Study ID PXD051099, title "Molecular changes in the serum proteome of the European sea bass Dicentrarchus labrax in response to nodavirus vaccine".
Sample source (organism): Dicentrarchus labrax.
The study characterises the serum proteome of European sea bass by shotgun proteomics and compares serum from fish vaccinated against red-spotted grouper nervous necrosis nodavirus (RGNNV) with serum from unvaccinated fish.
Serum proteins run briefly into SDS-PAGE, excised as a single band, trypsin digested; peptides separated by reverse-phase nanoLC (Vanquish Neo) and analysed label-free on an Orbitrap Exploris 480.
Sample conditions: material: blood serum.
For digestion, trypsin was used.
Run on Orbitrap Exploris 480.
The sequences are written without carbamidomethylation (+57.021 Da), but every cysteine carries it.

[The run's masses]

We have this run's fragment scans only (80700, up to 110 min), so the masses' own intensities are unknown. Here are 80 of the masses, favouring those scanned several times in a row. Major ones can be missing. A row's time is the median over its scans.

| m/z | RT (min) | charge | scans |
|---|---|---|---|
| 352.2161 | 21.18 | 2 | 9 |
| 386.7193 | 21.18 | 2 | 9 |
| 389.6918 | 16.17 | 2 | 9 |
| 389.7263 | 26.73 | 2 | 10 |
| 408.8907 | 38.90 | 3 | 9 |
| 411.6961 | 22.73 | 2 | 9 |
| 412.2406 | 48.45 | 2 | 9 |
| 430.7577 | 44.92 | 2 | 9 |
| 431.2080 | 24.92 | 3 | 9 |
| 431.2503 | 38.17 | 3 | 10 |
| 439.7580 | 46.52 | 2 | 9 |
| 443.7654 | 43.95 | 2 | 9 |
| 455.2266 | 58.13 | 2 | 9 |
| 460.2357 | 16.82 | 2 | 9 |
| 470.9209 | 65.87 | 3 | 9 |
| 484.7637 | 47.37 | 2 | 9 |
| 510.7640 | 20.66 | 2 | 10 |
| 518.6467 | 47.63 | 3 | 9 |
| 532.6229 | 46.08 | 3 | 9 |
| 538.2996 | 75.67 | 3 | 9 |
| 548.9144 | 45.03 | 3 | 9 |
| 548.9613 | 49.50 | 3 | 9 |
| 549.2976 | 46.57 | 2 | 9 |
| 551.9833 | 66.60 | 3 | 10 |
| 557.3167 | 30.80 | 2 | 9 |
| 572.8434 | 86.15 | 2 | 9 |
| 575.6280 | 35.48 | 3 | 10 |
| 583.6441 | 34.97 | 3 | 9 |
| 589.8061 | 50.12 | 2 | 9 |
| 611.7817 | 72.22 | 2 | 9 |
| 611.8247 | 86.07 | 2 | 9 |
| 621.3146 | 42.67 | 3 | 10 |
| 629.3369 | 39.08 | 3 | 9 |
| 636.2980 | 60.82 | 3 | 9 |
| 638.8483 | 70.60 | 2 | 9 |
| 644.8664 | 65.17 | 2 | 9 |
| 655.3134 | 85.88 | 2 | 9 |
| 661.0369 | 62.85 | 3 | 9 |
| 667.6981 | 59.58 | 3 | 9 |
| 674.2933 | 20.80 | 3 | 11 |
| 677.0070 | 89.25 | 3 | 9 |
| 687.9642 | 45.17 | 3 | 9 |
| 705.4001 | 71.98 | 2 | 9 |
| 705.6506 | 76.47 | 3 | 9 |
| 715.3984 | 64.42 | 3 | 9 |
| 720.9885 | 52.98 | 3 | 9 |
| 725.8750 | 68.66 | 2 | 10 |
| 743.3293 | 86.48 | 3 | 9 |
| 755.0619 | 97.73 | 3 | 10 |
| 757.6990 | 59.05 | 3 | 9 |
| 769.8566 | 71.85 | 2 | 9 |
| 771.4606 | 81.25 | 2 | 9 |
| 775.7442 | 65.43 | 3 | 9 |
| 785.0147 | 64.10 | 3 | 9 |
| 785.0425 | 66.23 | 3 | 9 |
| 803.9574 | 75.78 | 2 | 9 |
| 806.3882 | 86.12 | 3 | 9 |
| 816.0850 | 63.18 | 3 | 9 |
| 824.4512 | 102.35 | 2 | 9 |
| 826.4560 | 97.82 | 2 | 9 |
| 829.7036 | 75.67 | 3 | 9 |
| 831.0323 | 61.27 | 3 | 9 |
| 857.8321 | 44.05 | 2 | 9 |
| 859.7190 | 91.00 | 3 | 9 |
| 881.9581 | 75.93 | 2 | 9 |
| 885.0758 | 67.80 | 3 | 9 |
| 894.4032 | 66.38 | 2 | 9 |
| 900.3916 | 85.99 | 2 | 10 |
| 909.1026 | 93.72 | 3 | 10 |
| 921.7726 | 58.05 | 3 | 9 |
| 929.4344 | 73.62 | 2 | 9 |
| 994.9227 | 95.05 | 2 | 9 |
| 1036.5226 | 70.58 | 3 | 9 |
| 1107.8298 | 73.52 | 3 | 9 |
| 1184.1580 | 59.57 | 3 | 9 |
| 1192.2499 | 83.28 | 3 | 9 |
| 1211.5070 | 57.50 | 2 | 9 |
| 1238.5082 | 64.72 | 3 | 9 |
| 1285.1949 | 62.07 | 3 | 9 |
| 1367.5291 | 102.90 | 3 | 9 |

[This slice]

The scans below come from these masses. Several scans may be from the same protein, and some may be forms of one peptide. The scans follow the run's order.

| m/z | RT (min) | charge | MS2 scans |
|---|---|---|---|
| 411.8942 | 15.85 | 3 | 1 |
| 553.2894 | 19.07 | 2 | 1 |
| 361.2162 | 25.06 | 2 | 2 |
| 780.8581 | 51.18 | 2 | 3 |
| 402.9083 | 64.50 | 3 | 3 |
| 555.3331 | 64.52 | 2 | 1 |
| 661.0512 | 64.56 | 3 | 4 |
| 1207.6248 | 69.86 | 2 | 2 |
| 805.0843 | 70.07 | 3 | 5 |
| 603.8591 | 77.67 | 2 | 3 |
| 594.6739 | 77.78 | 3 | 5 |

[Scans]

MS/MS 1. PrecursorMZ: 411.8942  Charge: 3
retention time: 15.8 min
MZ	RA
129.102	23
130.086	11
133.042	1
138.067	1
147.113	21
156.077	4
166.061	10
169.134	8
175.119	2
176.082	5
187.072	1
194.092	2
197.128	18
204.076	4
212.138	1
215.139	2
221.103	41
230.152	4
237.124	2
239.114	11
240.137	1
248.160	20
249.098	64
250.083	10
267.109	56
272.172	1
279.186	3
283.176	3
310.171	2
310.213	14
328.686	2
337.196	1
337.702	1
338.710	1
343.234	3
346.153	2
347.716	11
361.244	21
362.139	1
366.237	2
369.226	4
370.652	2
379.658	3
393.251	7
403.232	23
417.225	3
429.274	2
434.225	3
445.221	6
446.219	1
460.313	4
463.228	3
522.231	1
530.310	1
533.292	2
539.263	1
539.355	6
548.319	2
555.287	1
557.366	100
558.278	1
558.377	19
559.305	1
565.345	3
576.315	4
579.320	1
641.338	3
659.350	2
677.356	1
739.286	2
Interpreted peaks: 147.113 (y1 +K); 248.160 (y2 +T); 434.225 (y4 +DA); 533.292 (y5 +V); 129.102 (y1-H2O); 130.086 (y1-NH3); 230.152 (y2-H2O)
Possible sequences:
- KSKDELVDATK | 90%
From: Carboxylic ester hydrolase (ces3, A0A8C4HKP1)
Probably co-isolated: EHPVLTK/2 at m/z 412.24, with 267.109 (b2); 361.244 (y3); 460.313 (y4); 463.228 (b4); 557.366 (y5); 576.315 (b5)

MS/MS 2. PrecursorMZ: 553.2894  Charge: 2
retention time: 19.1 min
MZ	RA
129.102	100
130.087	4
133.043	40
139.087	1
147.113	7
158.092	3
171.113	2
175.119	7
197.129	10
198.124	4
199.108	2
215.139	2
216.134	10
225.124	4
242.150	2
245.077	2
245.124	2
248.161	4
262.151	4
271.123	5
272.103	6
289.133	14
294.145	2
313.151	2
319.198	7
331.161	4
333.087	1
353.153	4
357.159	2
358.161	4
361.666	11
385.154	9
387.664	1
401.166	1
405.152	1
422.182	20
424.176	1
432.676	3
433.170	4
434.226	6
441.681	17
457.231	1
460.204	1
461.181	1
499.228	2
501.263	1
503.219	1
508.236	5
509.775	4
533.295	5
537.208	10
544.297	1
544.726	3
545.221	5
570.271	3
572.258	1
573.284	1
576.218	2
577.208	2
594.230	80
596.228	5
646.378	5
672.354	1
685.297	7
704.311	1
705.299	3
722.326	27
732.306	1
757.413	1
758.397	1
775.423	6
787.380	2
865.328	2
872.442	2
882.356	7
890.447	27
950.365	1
Relative to scan 1, the neutral mass is about 128.10 Da lighter. Shared peaks include scan 1's y1, y2, y4 and y5.
Interpreted peaks: 147.113 (y1 +K); 248.161 (y2 +T); 319.198 (y3 +A); 434.226 (y4 +D); 533.295 (y5 +V); 646.378 (y6 +L); 775.423 (y7 +E); 890.447 (y8 +D); 509.775 (y9++ +K); 216.134 (b2 +SK); 331.161 (b3 +D); 460.204 (b4 +E); 573.284 (b5 +L); 672.354 (b6 +V); 787.380 (b7 +D); 129.102 (y1-H2O); 130.087 (y1-NH3); 757.413 (y7-H2O); 758.397 (y7-NH3); 872.442 (y8-H2O); 501.263 (y9-NH3++); 198.124 (b2-H2O); 199.108 (b2-NH3); 313.151 (b3-H2O)
Possible sequences:
- SKDELVDATK | 99%
From: Carboxylic ester hydrolase (ces3, A0A8C4HKP1)

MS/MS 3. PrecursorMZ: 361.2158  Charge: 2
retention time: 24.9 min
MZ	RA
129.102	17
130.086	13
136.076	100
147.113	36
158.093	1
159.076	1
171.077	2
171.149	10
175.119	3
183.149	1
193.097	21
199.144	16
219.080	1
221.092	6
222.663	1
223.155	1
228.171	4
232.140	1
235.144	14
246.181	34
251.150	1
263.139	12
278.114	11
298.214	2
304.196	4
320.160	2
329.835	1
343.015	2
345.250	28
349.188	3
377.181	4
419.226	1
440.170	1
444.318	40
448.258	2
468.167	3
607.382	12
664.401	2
Interpreted peaks: 147.113 (y1 +K); 246.181 (y2 +V); 345.250 (y3 +V); 444.318 (y4 +V); 222.663 (y4++); 607.382 (y5 +Y); 304.196 (y5++); 664.401 (y6 +G); 278.114 (b3 +GGY); 377.181 (b4 +V); 129.102 (y1-H2O); 130.086 (y1-NH3); 228.171 (y2-H2O); 349.188 (a4); 171.149 (int VV-CO); 193.097 (int GY-CO); 199.144 (int VV); 221.092 (int GY); 235.144 (int YV-CO); 263.139 (int YV); 298.214 (int VVV); 320.160 (int GYV); 419.226 (int GYVV); 136.076 (imm. Y)
Possible sequences:
- GGYVVVK | 99%
From: Carboxylic ester hydrolase (ces3, A0A8C4HKP1)

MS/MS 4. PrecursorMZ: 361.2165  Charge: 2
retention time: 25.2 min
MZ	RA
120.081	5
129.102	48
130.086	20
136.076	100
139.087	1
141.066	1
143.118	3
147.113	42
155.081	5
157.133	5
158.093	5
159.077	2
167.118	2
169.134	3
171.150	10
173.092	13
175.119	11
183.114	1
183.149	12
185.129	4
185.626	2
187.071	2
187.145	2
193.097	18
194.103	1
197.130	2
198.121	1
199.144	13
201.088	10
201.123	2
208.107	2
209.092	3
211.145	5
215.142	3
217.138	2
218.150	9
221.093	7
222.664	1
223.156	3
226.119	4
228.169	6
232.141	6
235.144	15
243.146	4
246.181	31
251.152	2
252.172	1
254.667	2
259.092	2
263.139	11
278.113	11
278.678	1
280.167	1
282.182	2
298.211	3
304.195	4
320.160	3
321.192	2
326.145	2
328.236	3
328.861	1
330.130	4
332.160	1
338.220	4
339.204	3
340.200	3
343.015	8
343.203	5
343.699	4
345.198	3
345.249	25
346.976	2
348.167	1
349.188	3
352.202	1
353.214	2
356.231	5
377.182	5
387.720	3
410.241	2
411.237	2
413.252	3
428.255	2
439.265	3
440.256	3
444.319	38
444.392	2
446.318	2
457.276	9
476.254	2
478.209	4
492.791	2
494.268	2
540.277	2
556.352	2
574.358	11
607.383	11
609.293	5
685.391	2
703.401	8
Same precursor as scan 3 and at about the same time. Recurring here: that scan's b4, y1, y2, y3, y4, y4++, y5 and y5++.
Interpreted peaks: 147.113 (y1 +K); 246.181 (y2 +V); 345.249 (y3 +V); 444.319 (y4 +V); 222.664 (y4++); 607.383 (y5 +Y); 304.195 (y5++); 278.113 (b3 +GGY); 377.182 (b4 +V); 476.254 (b5 +V); 129.102 (y1-H2O); 130.086 (y1-NH3); 228.169 (y2-H2O); 349.188 (a4); 171.150 (int VV-CO); 193.097 (int GY-CO); 199.144 (int VV); 221.093 (int GY); 235.144 (int YV-CO); 263.139 (int YV); 298.211 (int VVV); 320.160 (int GYV); 136.076 (imm. Y); 194.103 (int GY-CO isotope)
Possible sequences:
- GGYVVVK | 98%
From: Carboxylic ester hydrolase (ces3, A0A8C4HKP1)

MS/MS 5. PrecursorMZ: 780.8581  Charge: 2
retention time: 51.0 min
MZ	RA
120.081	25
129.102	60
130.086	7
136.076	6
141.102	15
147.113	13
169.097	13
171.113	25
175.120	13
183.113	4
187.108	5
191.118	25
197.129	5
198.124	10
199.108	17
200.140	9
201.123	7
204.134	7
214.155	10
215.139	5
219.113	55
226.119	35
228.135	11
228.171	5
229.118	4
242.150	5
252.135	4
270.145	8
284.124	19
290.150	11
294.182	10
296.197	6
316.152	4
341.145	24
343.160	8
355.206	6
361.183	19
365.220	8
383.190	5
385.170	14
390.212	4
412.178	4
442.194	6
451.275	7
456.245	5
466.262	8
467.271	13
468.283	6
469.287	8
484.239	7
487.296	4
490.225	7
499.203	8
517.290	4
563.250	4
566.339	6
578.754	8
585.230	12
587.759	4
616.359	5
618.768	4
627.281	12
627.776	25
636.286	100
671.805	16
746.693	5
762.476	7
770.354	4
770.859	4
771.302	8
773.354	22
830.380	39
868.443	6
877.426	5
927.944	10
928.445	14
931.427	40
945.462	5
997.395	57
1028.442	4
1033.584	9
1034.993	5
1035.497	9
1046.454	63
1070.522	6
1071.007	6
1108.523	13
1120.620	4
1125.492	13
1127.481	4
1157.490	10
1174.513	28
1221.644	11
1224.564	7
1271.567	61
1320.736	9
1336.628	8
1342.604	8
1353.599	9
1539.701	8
Interpreted peaks: 175.120 (y1 +R); 361.183 (y3 +GE); 490.225 (y4 +E); 773.354 (y6 +PW); 830.380 (y7 +G); 931.427 (y8 +T); 1046.454 (y9 +D); 1174.513 (y10 +Q); 587.759 (y10++); 1271.567 (y11 +P); 636.286 (y11++); 1342.604 (y12 +A); 671.805 (y12++); 219.113 (b2 +FA); 290.150 (b3 +A); 1028.442 (y9-H2O); 1157.490 (y10-NH3); 578.754 (y10-H2O++); 627.281 (y11-H2O++); 627.776 (y11-NH3++); 770.354 (b8-H2O); 191.118 (a2); 141.102 (int AP-CO); 169.097 (int AP); 198.124 (int PQ-CO); 226.119 (int PQ); 341.145 (int PQD); 442.194 (int PQDT); 120.081 (imm. F)
Possible sequences:
- FAAPQDTGPWEGER | 99%
From: Carboxylic ester hydrolase (ces3, A0A8C4HKP1)

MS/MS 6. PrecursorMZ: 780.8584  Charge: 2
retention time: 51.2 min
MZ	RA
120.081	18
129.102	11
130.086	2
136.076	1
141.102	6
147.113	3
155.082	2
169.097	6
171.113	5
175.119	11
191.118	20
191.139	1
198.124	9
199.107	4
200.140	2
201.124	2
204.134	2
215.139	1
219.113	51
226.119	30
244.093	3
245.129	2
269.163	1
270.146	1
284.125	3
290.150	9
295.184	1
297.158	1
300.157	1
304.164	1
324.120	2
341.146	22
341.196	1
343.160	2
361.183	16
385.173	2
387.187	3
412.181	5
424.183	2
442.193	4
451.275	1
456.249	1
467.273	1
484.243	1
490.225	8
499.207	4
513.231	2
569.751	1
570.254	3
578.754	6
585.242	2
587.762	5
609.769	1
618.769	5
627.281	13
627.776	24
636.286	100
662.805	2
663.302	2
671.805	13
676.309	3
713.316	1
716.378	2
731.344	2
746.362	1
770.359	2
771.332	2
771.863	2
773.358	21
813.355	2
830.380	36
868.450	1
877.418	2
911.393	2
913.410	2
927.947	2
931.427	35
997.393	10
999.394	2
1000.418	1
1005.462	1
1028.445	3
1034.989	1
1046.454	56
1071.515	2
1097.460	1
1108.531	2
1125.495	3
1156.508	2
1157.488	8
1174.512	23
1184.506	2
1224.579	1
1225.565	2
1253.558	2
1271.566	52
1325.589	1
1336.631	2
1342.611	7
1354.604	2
Same precursor as scan 5 and at about the same time. Shared peaks include scan 5's y8, y9, y10, y10++, y11, y11++, y12 and y12++.
Interpreted peaks: 175.119 (y1 +R); 304.164 (y2 +E); 361.183 (y3 +G); 490.225 (y4 +E); 676.309 (y5 +W); 773.358 (y6 +P); 830.380 (y7 +G); 931.427 (y8 +T); 1046.454 (y9 +D); 1174.512 (y10 +Q); 587.762 (y10++); 1271.566 (y11 +P); 636.286 (y11++); 1342.611 (y12 +A); 671.805 (y12++); 219.113 (b2 +FA); 290.150 (b3 +A); 813.355 (y7-NH3); 913.410 (y8-H2O); 1028.445 (y9-H2O); 1156.508 (y10-H2O); 1157.488 (y10-NH3); 578.754 (y10-H2O++); 1253.558 (y11-H2O); 627.281 (y11-H2O++); 627.776 (y11-NH3++); 662.805 (y12-H2O++); 771.332 (b8-NH3); 191.118 (a2); 141.102 (int AP-CO); 155.082 (int GP); 169.097 (int AP); 198.124 (int PQ-CO); 226.119 (int PQ); 244.093 (int QD); 297.158 (int APQ); 341.146 (int PQD); 412.181 (int APQD); 442.193 (int PQDT); 120.081 (imm. F); 663.302 (y12-H2O++ isotope)
Possible sequences:
- FAAPQDTGPWEGER | 99%
From: Carboxylic ester hydrolase (ces3, A0A8C4HKP1)

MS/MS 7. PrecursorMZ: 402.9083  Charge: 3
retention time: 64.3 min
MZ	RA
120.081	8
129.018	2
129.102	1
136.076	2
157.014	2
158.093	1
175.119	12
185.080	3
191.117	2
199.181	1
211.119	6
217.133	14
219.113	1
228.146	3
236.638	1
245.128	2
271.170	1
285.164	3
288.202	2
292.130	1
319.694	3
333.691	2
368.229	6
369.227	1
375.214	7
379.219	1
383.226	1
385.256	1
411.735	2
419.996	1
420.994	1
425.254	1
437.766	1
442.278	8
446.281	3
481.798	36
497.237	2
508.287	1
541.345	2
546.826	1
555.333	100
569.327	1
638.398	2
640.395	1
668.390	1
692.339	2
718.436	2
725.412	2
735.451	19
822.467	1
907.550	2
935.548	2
Interpreted peaks: 175.119 (y1 +R); 288.202 (y2 +L); 385.256 (y3 +P); 442.278 (y4 +G); 541.345 (y5 +V); 638.398 (y6 +P); 735.451 (y7 +P); 368.229 (y7++); 446.281 (y8++ +R); 481.798 (y9++ +A); 555.333 (y10++ +F); 245.128 (b2 +PF); 236.638 (b4++ +AR); 285.164 (b5++ +P); 333.691 (b6++ +P); 383.226 (b7++ +V); 822.467 (b8 +G); 411.735 (b8++); 158.093 (y1-NH3); 425.254 (y4-NH3); 437.766 (y8-NH3++); 508.287 (b10-NH3++); 217.133 (a2); 191.117 (int FA-CO); 219.113 (int FA); 228.146 (int AR); 375.214 (int FAR); 120.081 (imm. F)
Possible sequences:
- PFARPPVGPLR | 99%
From: Carboxylic ester hydrolase (ces3, A0A8C4HKP1)

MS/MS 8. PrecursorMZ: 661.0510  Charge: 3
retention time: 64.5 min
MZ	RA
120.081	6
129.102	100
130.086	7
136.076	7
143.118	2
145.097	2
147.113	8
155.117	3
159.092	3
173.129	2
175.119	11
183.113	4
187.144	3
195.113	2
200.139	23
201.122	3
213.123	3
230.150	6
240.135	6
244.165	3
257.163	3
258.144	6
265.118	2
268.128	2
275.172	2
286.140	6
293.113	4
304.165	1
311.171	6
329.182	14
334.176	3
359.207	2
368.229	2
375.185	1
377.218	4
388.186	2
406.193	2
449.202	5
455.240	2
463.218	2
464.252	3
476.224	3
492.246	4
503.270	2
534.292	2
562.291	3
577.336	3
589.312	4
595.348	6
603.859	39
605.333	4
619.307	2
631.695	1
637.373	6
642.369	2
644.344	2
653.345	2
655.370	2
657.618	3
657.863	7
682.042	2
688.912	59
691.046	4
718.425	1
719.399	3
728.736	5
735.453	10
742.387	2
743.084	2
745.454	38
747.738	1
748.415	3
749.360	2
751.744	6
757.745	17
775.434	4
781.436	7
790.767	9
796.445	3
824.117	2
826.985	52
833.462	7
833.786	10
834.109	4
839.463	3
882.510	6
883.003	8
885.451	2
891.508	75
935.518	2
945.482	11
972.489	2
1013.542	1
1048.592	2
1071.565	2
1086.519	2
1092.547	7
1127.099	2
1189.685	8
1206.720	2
Against scan 7, the neutral mass is about 774.43 Da heavier. Shared peaks include scan 7's y1, y7 and y7++.
Interpreted peaks: 175.119 (y1 +R); 735.453 (y7); 368.229 (y7++); 1206.720 (y11); 603.859 (y11++); 688.912 (y13++ +GI); 745.454 (y14++ +L); 826.985 (y15++ +Y); 891.508 (y16++ +E); 637.373 (y17+++ +K); 200.139 (b2 +AK); 329.182 (b3 +E); 492.246 (b4 +Y); 605.333 (b5 +L); 775.434 (b7 +GI); 718.425 (y7-NH3); 1189.685 (y11-NH3); 595.348 (y11-NH3++); 882.510 (y16-H2O++); 183.113 (b2-NH3); 311.171 (b3-H2O); 644.344 (b6-H2O); 464.252 (a4); 577.336 (a5); 655.370 (prec-NH3+++); 195.113 (int PP); 230.150 (int KE-CO); 240.135 (int KE-H2O); 258.144 (int KE); 265.118 (int EY-CO); 293.113 (int EY); 334.176 (int YLG); 463.218 (int EYLG); 534.292 (int KEYL); 120.081 (imm. F); 136.076 (imm. Y); 883.003 (y16-H2O++ isotope)
Possible sequences:
- AKEYLGIPFARPPVGPLR | 90%
From: Carboxylic ester hydrolase (ces3, A0A8C4HKP1)

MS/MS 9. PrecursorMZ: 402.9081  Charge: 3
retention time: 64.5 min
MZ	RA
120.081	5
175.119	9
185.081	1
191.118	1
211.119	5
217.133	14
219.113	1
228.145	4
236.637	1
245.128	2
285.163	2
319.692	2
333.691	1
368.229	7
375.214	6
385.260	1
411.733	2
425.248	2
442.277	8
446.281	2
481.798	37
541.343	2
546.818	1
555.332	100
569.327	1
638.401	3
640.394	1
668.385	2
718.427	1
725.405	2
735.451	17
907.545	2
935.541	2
The same precursor as scan 7 and at about the same time. Shared peaks include that scan's y4, y5, y6, y7, y7++, y8++, y9++ and y10++.
Interpreted peaks: 175.119 (y1 +R); 442.277 (y4 +GPL); 541.343 (y5 +V); 638.401 (y6 +P); 735.451 (y7 +P); 368.229 (y7++); 446.281 (y8++ +R); 481.798 (y9++ +A); 555.332 (y10++ +F); 245.128 (b2 +PF); 236.637 (b4++ +AR); 285.163 (b5++ +P); 333.691 (b6++ +P); 411.733 (b8++ +VG); 425.248 (y4-NH3); 718.427 (y7-NH3); 546.818 (y10-NH3++); 217.133 (a2); 191.118 (int FA-CO); 219.113 (int FA); 228.145 (int AR); 375.214 (int FAR); 120.081 (imm. F)
Possible sequences:
- PFARPPVGPLR | 99%
From: Carboxylic ester hydrolase (ces3, A0A8C4HKP1)

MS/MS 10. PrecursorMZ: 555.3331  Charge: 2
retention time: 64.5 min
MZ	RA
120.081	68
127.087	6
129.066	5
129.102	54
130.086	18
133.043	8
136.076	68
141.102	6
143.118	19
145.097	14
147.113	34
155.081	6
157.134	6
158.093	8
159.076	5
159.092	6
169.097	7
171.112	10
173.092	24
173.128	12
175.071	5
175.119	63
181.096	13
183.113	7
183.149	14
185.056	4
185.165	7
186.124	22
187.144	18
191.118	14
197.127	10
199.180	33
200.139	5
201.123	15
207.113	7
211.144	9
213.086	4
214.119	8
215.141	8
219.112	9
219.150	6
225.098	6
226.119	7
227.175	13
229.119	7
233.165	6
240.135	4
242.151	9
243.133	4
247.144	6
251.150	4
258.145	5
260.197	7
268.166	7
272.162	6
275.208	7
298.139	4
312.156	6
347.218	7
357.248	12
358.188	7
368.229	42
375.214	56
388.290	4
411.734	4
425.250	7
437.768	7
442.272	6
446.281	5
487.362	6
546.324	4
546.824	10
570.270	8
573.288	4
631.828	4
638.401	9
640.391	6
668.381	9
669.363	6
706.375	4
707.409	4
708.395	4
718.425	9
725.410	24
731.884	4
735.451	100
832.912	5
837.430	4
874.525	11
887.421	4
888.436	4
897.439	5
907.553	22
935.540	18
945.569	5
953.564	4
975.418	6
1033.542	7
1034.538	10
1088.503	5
Compared with scan 9, the neutral mass is about 97.05 Da lighter. The peaks in common include that scan's y1, y4, y6, y7, y7++ and y8++.
Interpreted peaks: 175.119 (y1 +R); 442.272 (y4 +GPL); 638.401 (y6 +PV); 735.451 (y7 +P); 368.229 (y7++); 446.281 (y8++ +R); 219.112 (b2 +FA); 375.214 (b3 +R); 668.381 (b6 +PPV); 725.410 (b7 +G); 411.734 (b8++ +P); 935.540 (b9 +L); 158.093 (y1-NH3); 425.250 (y4-NH3); 718.425 (y7-NH3); 874.525 (y8-NH3); 437.768 (y8-NH3++); 945.569 (y9-NH3); 358.188 (b3-NH3); 191.118 (a2); 347.218 (a3); 640.391 (a6); 907.553 (a9); 546.324 (prec-H2O++); 546.824 (prec-NH3++); 127.087 (int GP-CO); 155.081 (int GP); 183.149 (int PL-CO); 197.127 (int PV); 211.144 (int PL); 268.166 (int GPL); 120.081 (imm. F)
Possible sequences:
- FARPPVGPLR | 99%
From: Carboxylic ester hydrolase (ces3, A0A8C4HKP1)

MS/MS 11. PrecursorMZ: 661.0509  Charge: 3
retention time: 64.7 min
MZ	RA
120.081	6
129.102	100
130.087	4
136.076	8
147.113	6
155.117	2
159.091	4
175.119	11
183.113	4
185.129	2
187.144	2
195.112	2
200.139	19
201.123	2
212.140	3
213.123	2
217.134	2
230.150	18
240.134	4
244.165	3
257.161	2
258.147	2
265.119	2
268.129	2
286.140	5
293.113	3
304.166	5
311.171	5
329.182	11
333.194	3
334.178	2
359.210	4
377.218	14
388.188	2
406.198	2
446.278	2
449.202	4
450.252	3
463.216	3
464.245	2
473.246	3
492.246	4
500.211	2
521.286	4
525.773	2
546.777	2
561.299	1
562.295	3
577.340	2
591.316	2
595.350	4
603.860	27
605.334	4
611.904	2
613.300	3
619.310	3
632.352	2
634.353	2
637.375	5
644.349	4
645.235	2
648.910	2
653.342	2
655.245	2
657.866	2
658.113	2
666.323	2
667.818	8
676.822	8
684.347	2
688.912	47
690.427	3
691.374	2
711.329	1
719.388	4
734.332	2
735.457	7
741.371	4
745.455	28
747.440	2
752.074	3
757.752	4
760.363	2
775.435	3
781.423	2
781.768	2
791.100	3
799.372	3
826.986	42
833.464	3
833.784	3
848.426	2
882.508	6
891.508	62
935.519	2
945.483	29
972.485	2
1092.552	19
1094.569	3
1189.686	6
The same precursor as scan 8 and at about the same time. Recurring here: scan 8's y1, y7, y11++, y13++, y14++, y15++, y16++ and y17+++.
Interpreted peaks: 175.119 (y1 +R); 735.457 (y7); 446.278 (y8++ +R); 603.860 (y11++ +PFA); 688.912 (y13++ +GI); 745.455 (y14++ +L); 826.986 (y15++ +Y); 891.508 (y16++ +E); 637.375 (y17+++ +K); 200.139 (b2 +AK); 329.182 (b3 +E); 492.246 (b4 +Y); 605.334 (b5 +L); 775.435 (b7 +GI); 1189.686 (y11-NH3); 595.350 (y11-NH3++); 882.508 (y16-H2O++); 183.113 (b2-NH3); 311.171 (b3-H2O); 747.440 (a7); 195.112 (int PP); 240.134 (int KE-H2O); 258.147 (int KE); 265.119 (int EY-CO); 293.113 (int EY); 334.178 (int YLG); 388.188 (int EYL-H2O); 406.198 (int EYL); 463.216 (int EYLG); 120.081 (imm. F); 136.076 (imm. Y)
Possible sequences:
- AKEYLGIPFARPPVGPLR | 90%
From: Carboxylic ester hydrolase (ces3, A0A8C4HKP1)
Probably co-isolated: TKFPESWLWK/2 at m/z 661.35, with 147.113 (y1); 230.150 (b2); 333.194 (y2); 377.218 (b3); 632.352 (y4); 719.388 (y5); 848.426 (y6); 945.483 (y7); 1092.552 (y8)

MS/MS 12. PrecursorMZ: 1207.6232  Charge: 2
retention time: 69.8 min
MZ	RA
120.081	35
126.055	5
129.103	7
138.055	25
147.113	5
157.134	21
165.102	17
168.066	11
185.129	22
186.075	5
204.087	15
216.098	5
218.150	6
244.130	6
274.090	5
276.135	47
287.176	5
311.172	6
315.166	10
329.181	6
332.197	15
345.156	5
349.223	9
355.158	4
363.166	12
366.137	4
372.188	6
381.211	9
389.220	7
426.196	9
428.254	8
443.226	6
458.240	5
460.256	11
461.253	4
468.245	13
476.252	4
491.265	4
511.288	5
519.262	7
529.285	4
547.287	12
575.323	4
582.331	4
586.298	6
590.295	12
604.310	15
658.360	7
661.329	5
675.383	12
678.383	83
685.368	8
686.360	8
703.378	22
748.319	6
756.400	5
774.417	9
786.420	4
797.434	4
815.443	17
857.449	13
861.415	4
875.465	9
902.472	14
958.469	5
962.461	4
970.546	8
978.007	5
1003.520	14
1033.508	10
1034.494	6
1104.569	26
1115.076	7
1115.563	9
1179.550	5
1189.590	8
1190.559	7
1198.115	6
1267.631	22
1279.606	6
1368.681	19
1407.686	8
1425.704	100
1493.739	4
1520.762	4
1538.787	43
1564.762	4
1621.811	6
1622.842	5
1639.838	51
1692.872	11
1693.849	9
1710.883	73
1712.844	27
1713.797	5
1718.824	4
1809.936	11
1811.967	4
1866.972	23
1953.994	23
Interpreted peaks: 147.113 (y1 +K); 218.150 (y2 +A); 381.211 (y3 +Y); 468.245 (y4 +S); 678.383 (y6 +PL); 815.443 (y7 +H); 902.472 (y8 +S); 1003.520 (y9 +T); 1104.569 (y10 +T); 1267.631 (y11 +Y); 1368.681 (y12 +T); 1425.704 (y13 +G); 1538.787 (y14 +L); 1639.838 (y15 +T); 1710.883 (y16 +A); 1809.936 (y17 +V); 1866.972 (y18 +G); 1953.994 (y19 +S); 1115.076 (y21++ +FQ); 185.129 (b2 +AI); 332.197 (b3 +F); 460.256 (b4 +Q); 547.287 (b5 +S); 604.310 (b6 +G); 703.378 (b7 +V); 774.417 (b8 +A); 875.465 (b9 +T); 129.103 (y1-H2O); 797.434 (y7-H2O); 1407.686 (y13-H2O); 1520.762 (y14-H2O); 1621.811 (y15-H2O); 1692.872 (y16-H2O); 1693.849 (y16-NH3); 443.226 (b4-NH3); 586.298 (b6-H2O); 685.368 (b7-H2O); 756.400 (b8-H2O); 857.449 (b9-H2O); 970.546 (b10-H2O); 1718.824 (b17-NH3); 157.134 (a2); 675.383 (a7); 1198.115 (prec-H2O++); 216.098 (int QS); 244.130 (int SGV); 276.135 (int FQ); 315.166 (int SGVA); 329.181 (int GVAT); 345.156 (int FQS-H2O); 363.166 (int FQS); 372.188 (int QSGV); 389.220 (int IFQ); 476.252 (int IFQS); 120.081 (imm. F)
Possible sequences:
- AIFQSGVATLGTYTTSHPLSYAK at M+1 | 99%
From: Carboxylic ester hydrolase (ces3, A0A8C4HKP1)

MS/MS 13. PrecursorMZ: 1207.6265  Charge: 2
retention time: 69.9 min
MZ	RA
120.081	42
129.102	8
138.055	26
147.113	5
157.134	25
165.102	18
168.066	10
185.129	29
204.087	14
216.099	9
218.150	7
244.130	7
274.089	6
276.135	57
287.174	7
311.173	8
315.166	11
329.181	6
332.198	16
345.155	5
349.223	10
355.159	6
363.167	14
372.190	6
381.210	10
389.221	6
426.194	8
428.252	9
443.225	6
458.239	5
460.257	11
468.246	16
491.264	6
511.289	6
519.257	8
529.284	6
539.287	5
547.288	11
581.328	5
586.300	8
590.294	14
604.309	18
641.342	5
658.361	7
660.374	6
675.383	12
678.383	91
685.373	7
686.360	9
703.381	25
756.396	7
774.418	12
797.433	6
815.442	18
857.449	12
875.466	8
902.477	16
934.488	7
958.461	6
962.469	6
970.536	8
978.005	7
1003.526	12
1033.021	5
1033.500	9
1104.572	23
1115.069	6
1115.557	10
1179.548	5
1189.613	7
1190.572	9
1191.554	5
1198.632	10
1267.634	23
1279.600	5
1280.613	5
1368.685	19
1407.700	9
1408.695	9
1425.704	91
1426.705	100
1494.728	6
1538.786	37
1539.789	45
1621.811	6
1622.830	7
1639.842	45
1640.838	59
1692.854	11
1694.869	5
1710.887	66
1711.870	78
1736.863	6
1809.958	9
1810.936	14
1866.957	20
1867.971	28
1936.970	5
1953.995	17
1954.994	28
Interpreted peaks: 147.113 (y1 +K); 218.150 (y2 +A); 381.210 (y3 +Y); 468.246 (y4 +S); 581.328 (y5 +L); 678.383 (y6 +P); 815.442 (y7 +H); 902.477 (y8 +S); 1003.526 (y9 +T); 1104.572 (y10 +T); 1267.634 (y11 +Y); 1368.685 (y12 +T); 1425.704 (y13 +G); 1538.786 (y14 +L); 1639.842 (y15 +T); 1710.887 (y16 +A); 1809.958 (y17 +V); 1866.957 (y18 +G); 1953.995 (y19 +S); 1115.069 (y21++ +FQ); 185.129 (b2 +AI); 332.198 (b3 +F); 460.257 (b4 +Q); 547.288 (b5 +S); 604.309 (b6 +G); 703.381 (b7 +V); 774.418 (b8 +A); 875.466 (b9 +T); 129.102 (y1-H2O); 660.374 (y6-H2O); 797.433 (y7-H2O); 1407.700 (y13-H2O); 1621.811 (y15-H2O); 1692.854 (y16-H2O); 1936.970 (y19-NH3); 1033.021 (y20-NH3++); 443.225 (b4-NH3); 529.284 (b5-H2O); 586.300 (b6-H2O); 685.373 (b7-H2O); 686.360 (b7-NH3); 756.396 (b8-H2O); 857.449 (b9-H2O); 970.536 (b10-H2O); 157.134 (a2); 675.383 (a7); 216.099 (int QS); 244.130 (int SGV); 276.135 (int FQ); 315.166 (int SGVA); 329.181 (int GVAT); 345.155 (int FQS-H2O); 363.167 (int FQS); 372.190 (int QSGV); 389.221 (int IFQ); 120.081 (imm. F); 1408.695 (y13-H2O isotope); 1426.705 (y13 isotope); 1539.789 (y14 isotope); 1640.838 (y15 isotope); 1867.971 (y18 isotope); 1954.994 (y19 isotope)
Possible sequences:
- AIFQSGVATLGTYTTSHPLSYAK at M+1 | 99%
From: Carboxylic ester hydrolase (ces3, A0A8C4HKP1)

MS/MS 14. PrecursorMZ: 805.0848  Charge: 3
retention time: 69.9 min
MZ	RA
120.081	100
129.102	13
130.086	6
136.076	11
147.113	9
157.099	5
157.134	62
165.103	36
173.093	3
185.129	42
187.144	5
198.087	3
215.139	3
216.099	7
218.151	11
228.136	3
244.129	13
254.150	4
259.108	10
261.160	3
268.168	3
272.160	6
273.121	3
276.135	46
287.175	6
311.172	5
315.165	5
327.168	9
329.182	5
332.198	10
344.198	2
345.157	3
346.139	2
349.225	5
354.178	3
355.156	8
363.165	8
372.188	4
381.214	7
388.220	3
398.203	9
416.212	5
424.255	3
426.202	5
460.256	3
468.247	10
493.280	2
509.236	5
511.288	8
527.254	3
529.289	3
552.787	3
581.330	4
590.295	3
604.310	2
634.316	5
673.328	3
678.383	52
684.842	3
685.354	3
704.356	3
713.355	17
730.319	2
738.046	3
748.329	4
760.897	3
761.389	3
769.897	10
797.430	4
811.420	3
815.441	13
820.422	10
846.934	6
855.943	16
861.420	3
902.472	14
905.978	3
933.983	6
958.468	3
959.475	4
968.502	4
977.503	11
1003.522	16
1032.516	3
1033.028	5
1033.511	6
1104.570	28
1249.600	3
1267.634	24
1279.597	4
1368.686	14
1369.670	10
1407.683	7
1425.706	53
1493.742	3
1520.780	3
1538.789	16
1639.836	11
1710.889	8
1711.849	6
Interpreted peaks: 147.113 (y1 +K); 218.151 (y2 +A); 381.214 (y3 +Y); 468.247 (y4 +S); 581.330 (y5 +L); 678.383 (y6 +P); 815.441 (y7 +H); 902.472 (y8 +S); 1003.522 (y9 +T); 1104.570 (y10 +T); 552.787 (y10++); 1267.634 (y11 +Y); 634.316 (y11++); 1368.686 (y12 +T); 684.842 (y12++); 1425.706 (y13 +G); 713.355 (y13++); 1538.789 (y14 +L); 769.897 (y14++); 1639.836 (y15 +T); 820.422 (y15++); 855.943 (y16++ +A); 933.983 (y18++ +GV); 977.503 (y19++ +S); 185.129 (b2 +AI); 332.198 (b3 +F); 460.256 (b4 +Q); 604.310 (b6 +SG); 129.102 (y1-H2O); 130.086 (y1-NH3); 797.430 (y7-H2O); 1407.683 (y13-H2O); 704.356 (y13-H2O++); 1520.780 (y14-H2O); 760.897 (y14-H2O++); 761.389 (y14-NH3++); 811.420 (y15-H2O++); 846.934 (y16-H2O++); 968.502 (y19-H2O++); 1032.516 (y20-H2O++); 157.134 (a2); 157.099 (int GV); 173.093 (int AT); 187.144 (int TL-CO); 198.087 (int QS-H2O); 215.139 (int TL); 216.099 (int QS); 228.136 (int GVA); 244.129 (int SGV); 254.150 (int VAT-H2O); 261.160 (int IF); 272.160 (int VAT); 273.121 (int QSG); 276.135 (int FQ); 315.165 (int SGVA); 329.182 (int GVAT); 345.157 (int FQS-H2O); 363.165 (int FQS); 372.188 (int QSGV); 120.081 (imm. F); 136.076 (imm. Y)
Possible sequences:
- AIFQSGVATLGTYTTSHPLSYAK | 99%
From: Carboxylic ester hydrolase (ces3, A0A8C4HKP1)

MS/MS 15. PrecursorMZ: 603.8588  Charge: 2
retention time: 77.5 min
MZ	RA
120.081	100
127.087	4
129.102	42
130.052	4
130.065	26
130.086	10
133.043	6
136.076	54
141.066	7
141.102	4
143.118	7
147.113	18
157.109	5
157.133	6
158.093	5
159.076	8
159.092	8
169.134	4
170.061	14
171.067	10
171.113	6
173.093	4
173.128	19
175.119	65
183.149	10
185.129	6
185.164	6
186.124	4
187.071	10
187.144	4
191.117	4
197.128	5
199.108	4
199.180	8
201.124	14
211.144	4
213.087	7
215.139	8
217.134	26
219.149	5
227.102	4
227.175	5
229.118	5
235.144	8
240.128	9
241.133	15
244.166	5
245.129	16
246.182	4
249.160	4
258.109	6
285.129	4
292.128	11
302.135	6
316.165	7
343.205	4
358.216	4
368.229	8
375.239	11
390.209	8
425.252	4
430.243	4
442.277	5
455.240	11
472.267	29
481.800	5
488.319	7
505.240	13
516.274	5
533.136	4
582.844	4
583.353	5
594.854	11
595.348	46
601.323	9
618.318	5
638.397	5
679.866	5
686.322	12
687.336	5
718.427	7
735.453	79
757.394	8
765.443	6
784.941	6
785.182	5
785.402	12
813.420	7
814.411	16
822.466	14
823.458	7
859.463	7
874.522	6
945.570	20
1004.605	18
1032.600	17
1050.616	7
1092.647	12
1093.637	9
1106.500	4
Same neutral mass as scan 7, in a different charge state, but 13 min later. Shared peaks include scan 7's b2, b8, y1, y4, y6, y7, y7++ and y9++.
Interpreted peaks: 175.119 (y1 +R); 442.277 (y4 +GPL); 638.397 (y6 +PV); 735.453 (y7 +P); 368.229 (y7++); 481.800 (y9++ +AR); 245.129 (b2 +PF); 316.165 (b3 +A); 472.267 (b4 +R); 765.443 (b7 +PPV); 822.466 (b8 +G); 1032.600 (b10 +PL); 157.109 (y1-H2O); 158.093 (y1-NH3); 425.252 (y4-NH3); 718.427 (y7-NH3); 874.522 (y8-NH3); 945.570 (y9-NH3); 455.240 (b4-NH3); 217.134 (a2); 1004.605 (a10); 594.854 (prec-H2O++); 595.348 (prec-NH3++); 169.134 (int PV-CO); 183.149 (int PL-CO); 197.128 (int PV); 211.144 (int PL); 120.081 (imm. F)
Possible sequences:
- PFARPPVGPLR | 99%
From: Carboxylic ester hydrolase (ces3, A0A8C4HKP1)

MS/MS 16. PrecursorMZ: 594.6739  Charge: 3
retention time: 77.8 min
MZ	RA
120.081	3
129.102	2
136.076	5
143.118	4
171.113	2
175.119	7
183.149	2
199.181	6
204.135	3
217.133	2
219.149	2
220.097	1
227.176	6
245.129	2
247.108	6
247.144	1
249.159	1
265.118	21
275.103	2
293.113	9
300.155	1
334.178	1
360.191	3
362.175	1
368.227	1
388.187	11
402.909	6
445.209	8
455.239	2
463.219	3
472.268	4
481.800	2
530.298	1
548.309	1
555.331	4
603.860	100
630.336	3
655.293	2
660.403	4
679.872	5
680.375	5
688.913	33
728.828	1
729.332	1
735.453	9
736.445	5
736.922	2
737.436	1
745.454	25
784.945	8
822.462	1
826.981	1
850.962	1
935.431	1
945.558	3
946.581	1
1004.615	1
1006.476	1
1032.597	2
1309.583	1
Relative to scan 11, the neutral mass is about 199.13 Da lighter. Recurring here: that scan's y1, y7, y11++, y13++, y14++ and y15++. Shifted by that mass: that scan's b4 to 293.113 (b2 here).
Interpreted peaks: 175.119 (y1 +R); 735.453 (y7); 368.227 (y7++); 481.800 (y9++ +AR); 555.331 (y10++ +F); 603.860 (y11++ +P); 660.403 (y12++ +I); 688.913 (y13++ +G); 745.454 (y14++ +L); 826.981 (y15++ +Y); 293.113 (b2 +EY); 463.219 (b4 +LG); 945.558 (y9-NH3); 275.103 (b2-H2O); 388.187 (b3-H2O); 445.209 (b4-H2O); 265.118 (a2); 143.118 (int LG-CO); 171.113 (int LG); 217.133 (int PF-CO); 245.129 (int PF); 334.178 (int YLG); 472.268 (int PFAR); 120.081 (imm. F); 136.076 (imm. Y)
Possible sequences:
- EYLGIPFARPPVGPLR | 99%
From: Carboxylic ester hydrolase (ces3, A0A8C4HKP1)

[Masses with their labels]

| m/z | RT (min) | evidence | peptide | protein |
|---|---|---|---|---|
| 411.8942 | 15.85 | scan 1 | KSKDELVDATK | ces3 |
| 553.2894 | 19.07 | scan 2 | SKDELVDATK | ces3 |
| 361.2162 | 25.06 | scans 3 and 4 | GGYVVVK | ces3 |
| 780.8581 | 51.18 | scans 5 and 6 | FAAPQDTGPWEGER | ces3 |
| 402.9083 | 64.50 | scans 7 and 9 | PFARPPVGPLR | ces3 |
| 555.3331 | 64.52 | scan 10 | FARPPVGPLR | ces3 |
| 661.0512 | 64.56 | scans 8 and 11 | AKEYLGIPFARPPVGPLR | ces3 |
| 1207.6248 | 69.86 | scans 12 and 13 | AIFQSGVATLGTYTTSHPLSYAK at M+1 | ces3 |
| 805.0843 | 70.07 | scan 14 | AIFQSGVATLGTYTTSHPLSYAK | ces3 |
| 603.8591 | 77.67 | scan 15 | PFARPPVGPLR | ces3 |
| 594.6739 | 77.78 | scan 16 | EYLGIPFARPPVGPLR | ces3 |

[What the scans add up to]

- Scans 1, 2, 3, 4, 5, 6, 7, 8, 9, 10, 11, 12, 13, 14, 15 and 16: 9 peptides of Carboxylic ester hydrolase (ces3, A0A8C4HKP1). These scans cover residues 39-45, 51-82, 245-267 and 290-300 of its 558 residues.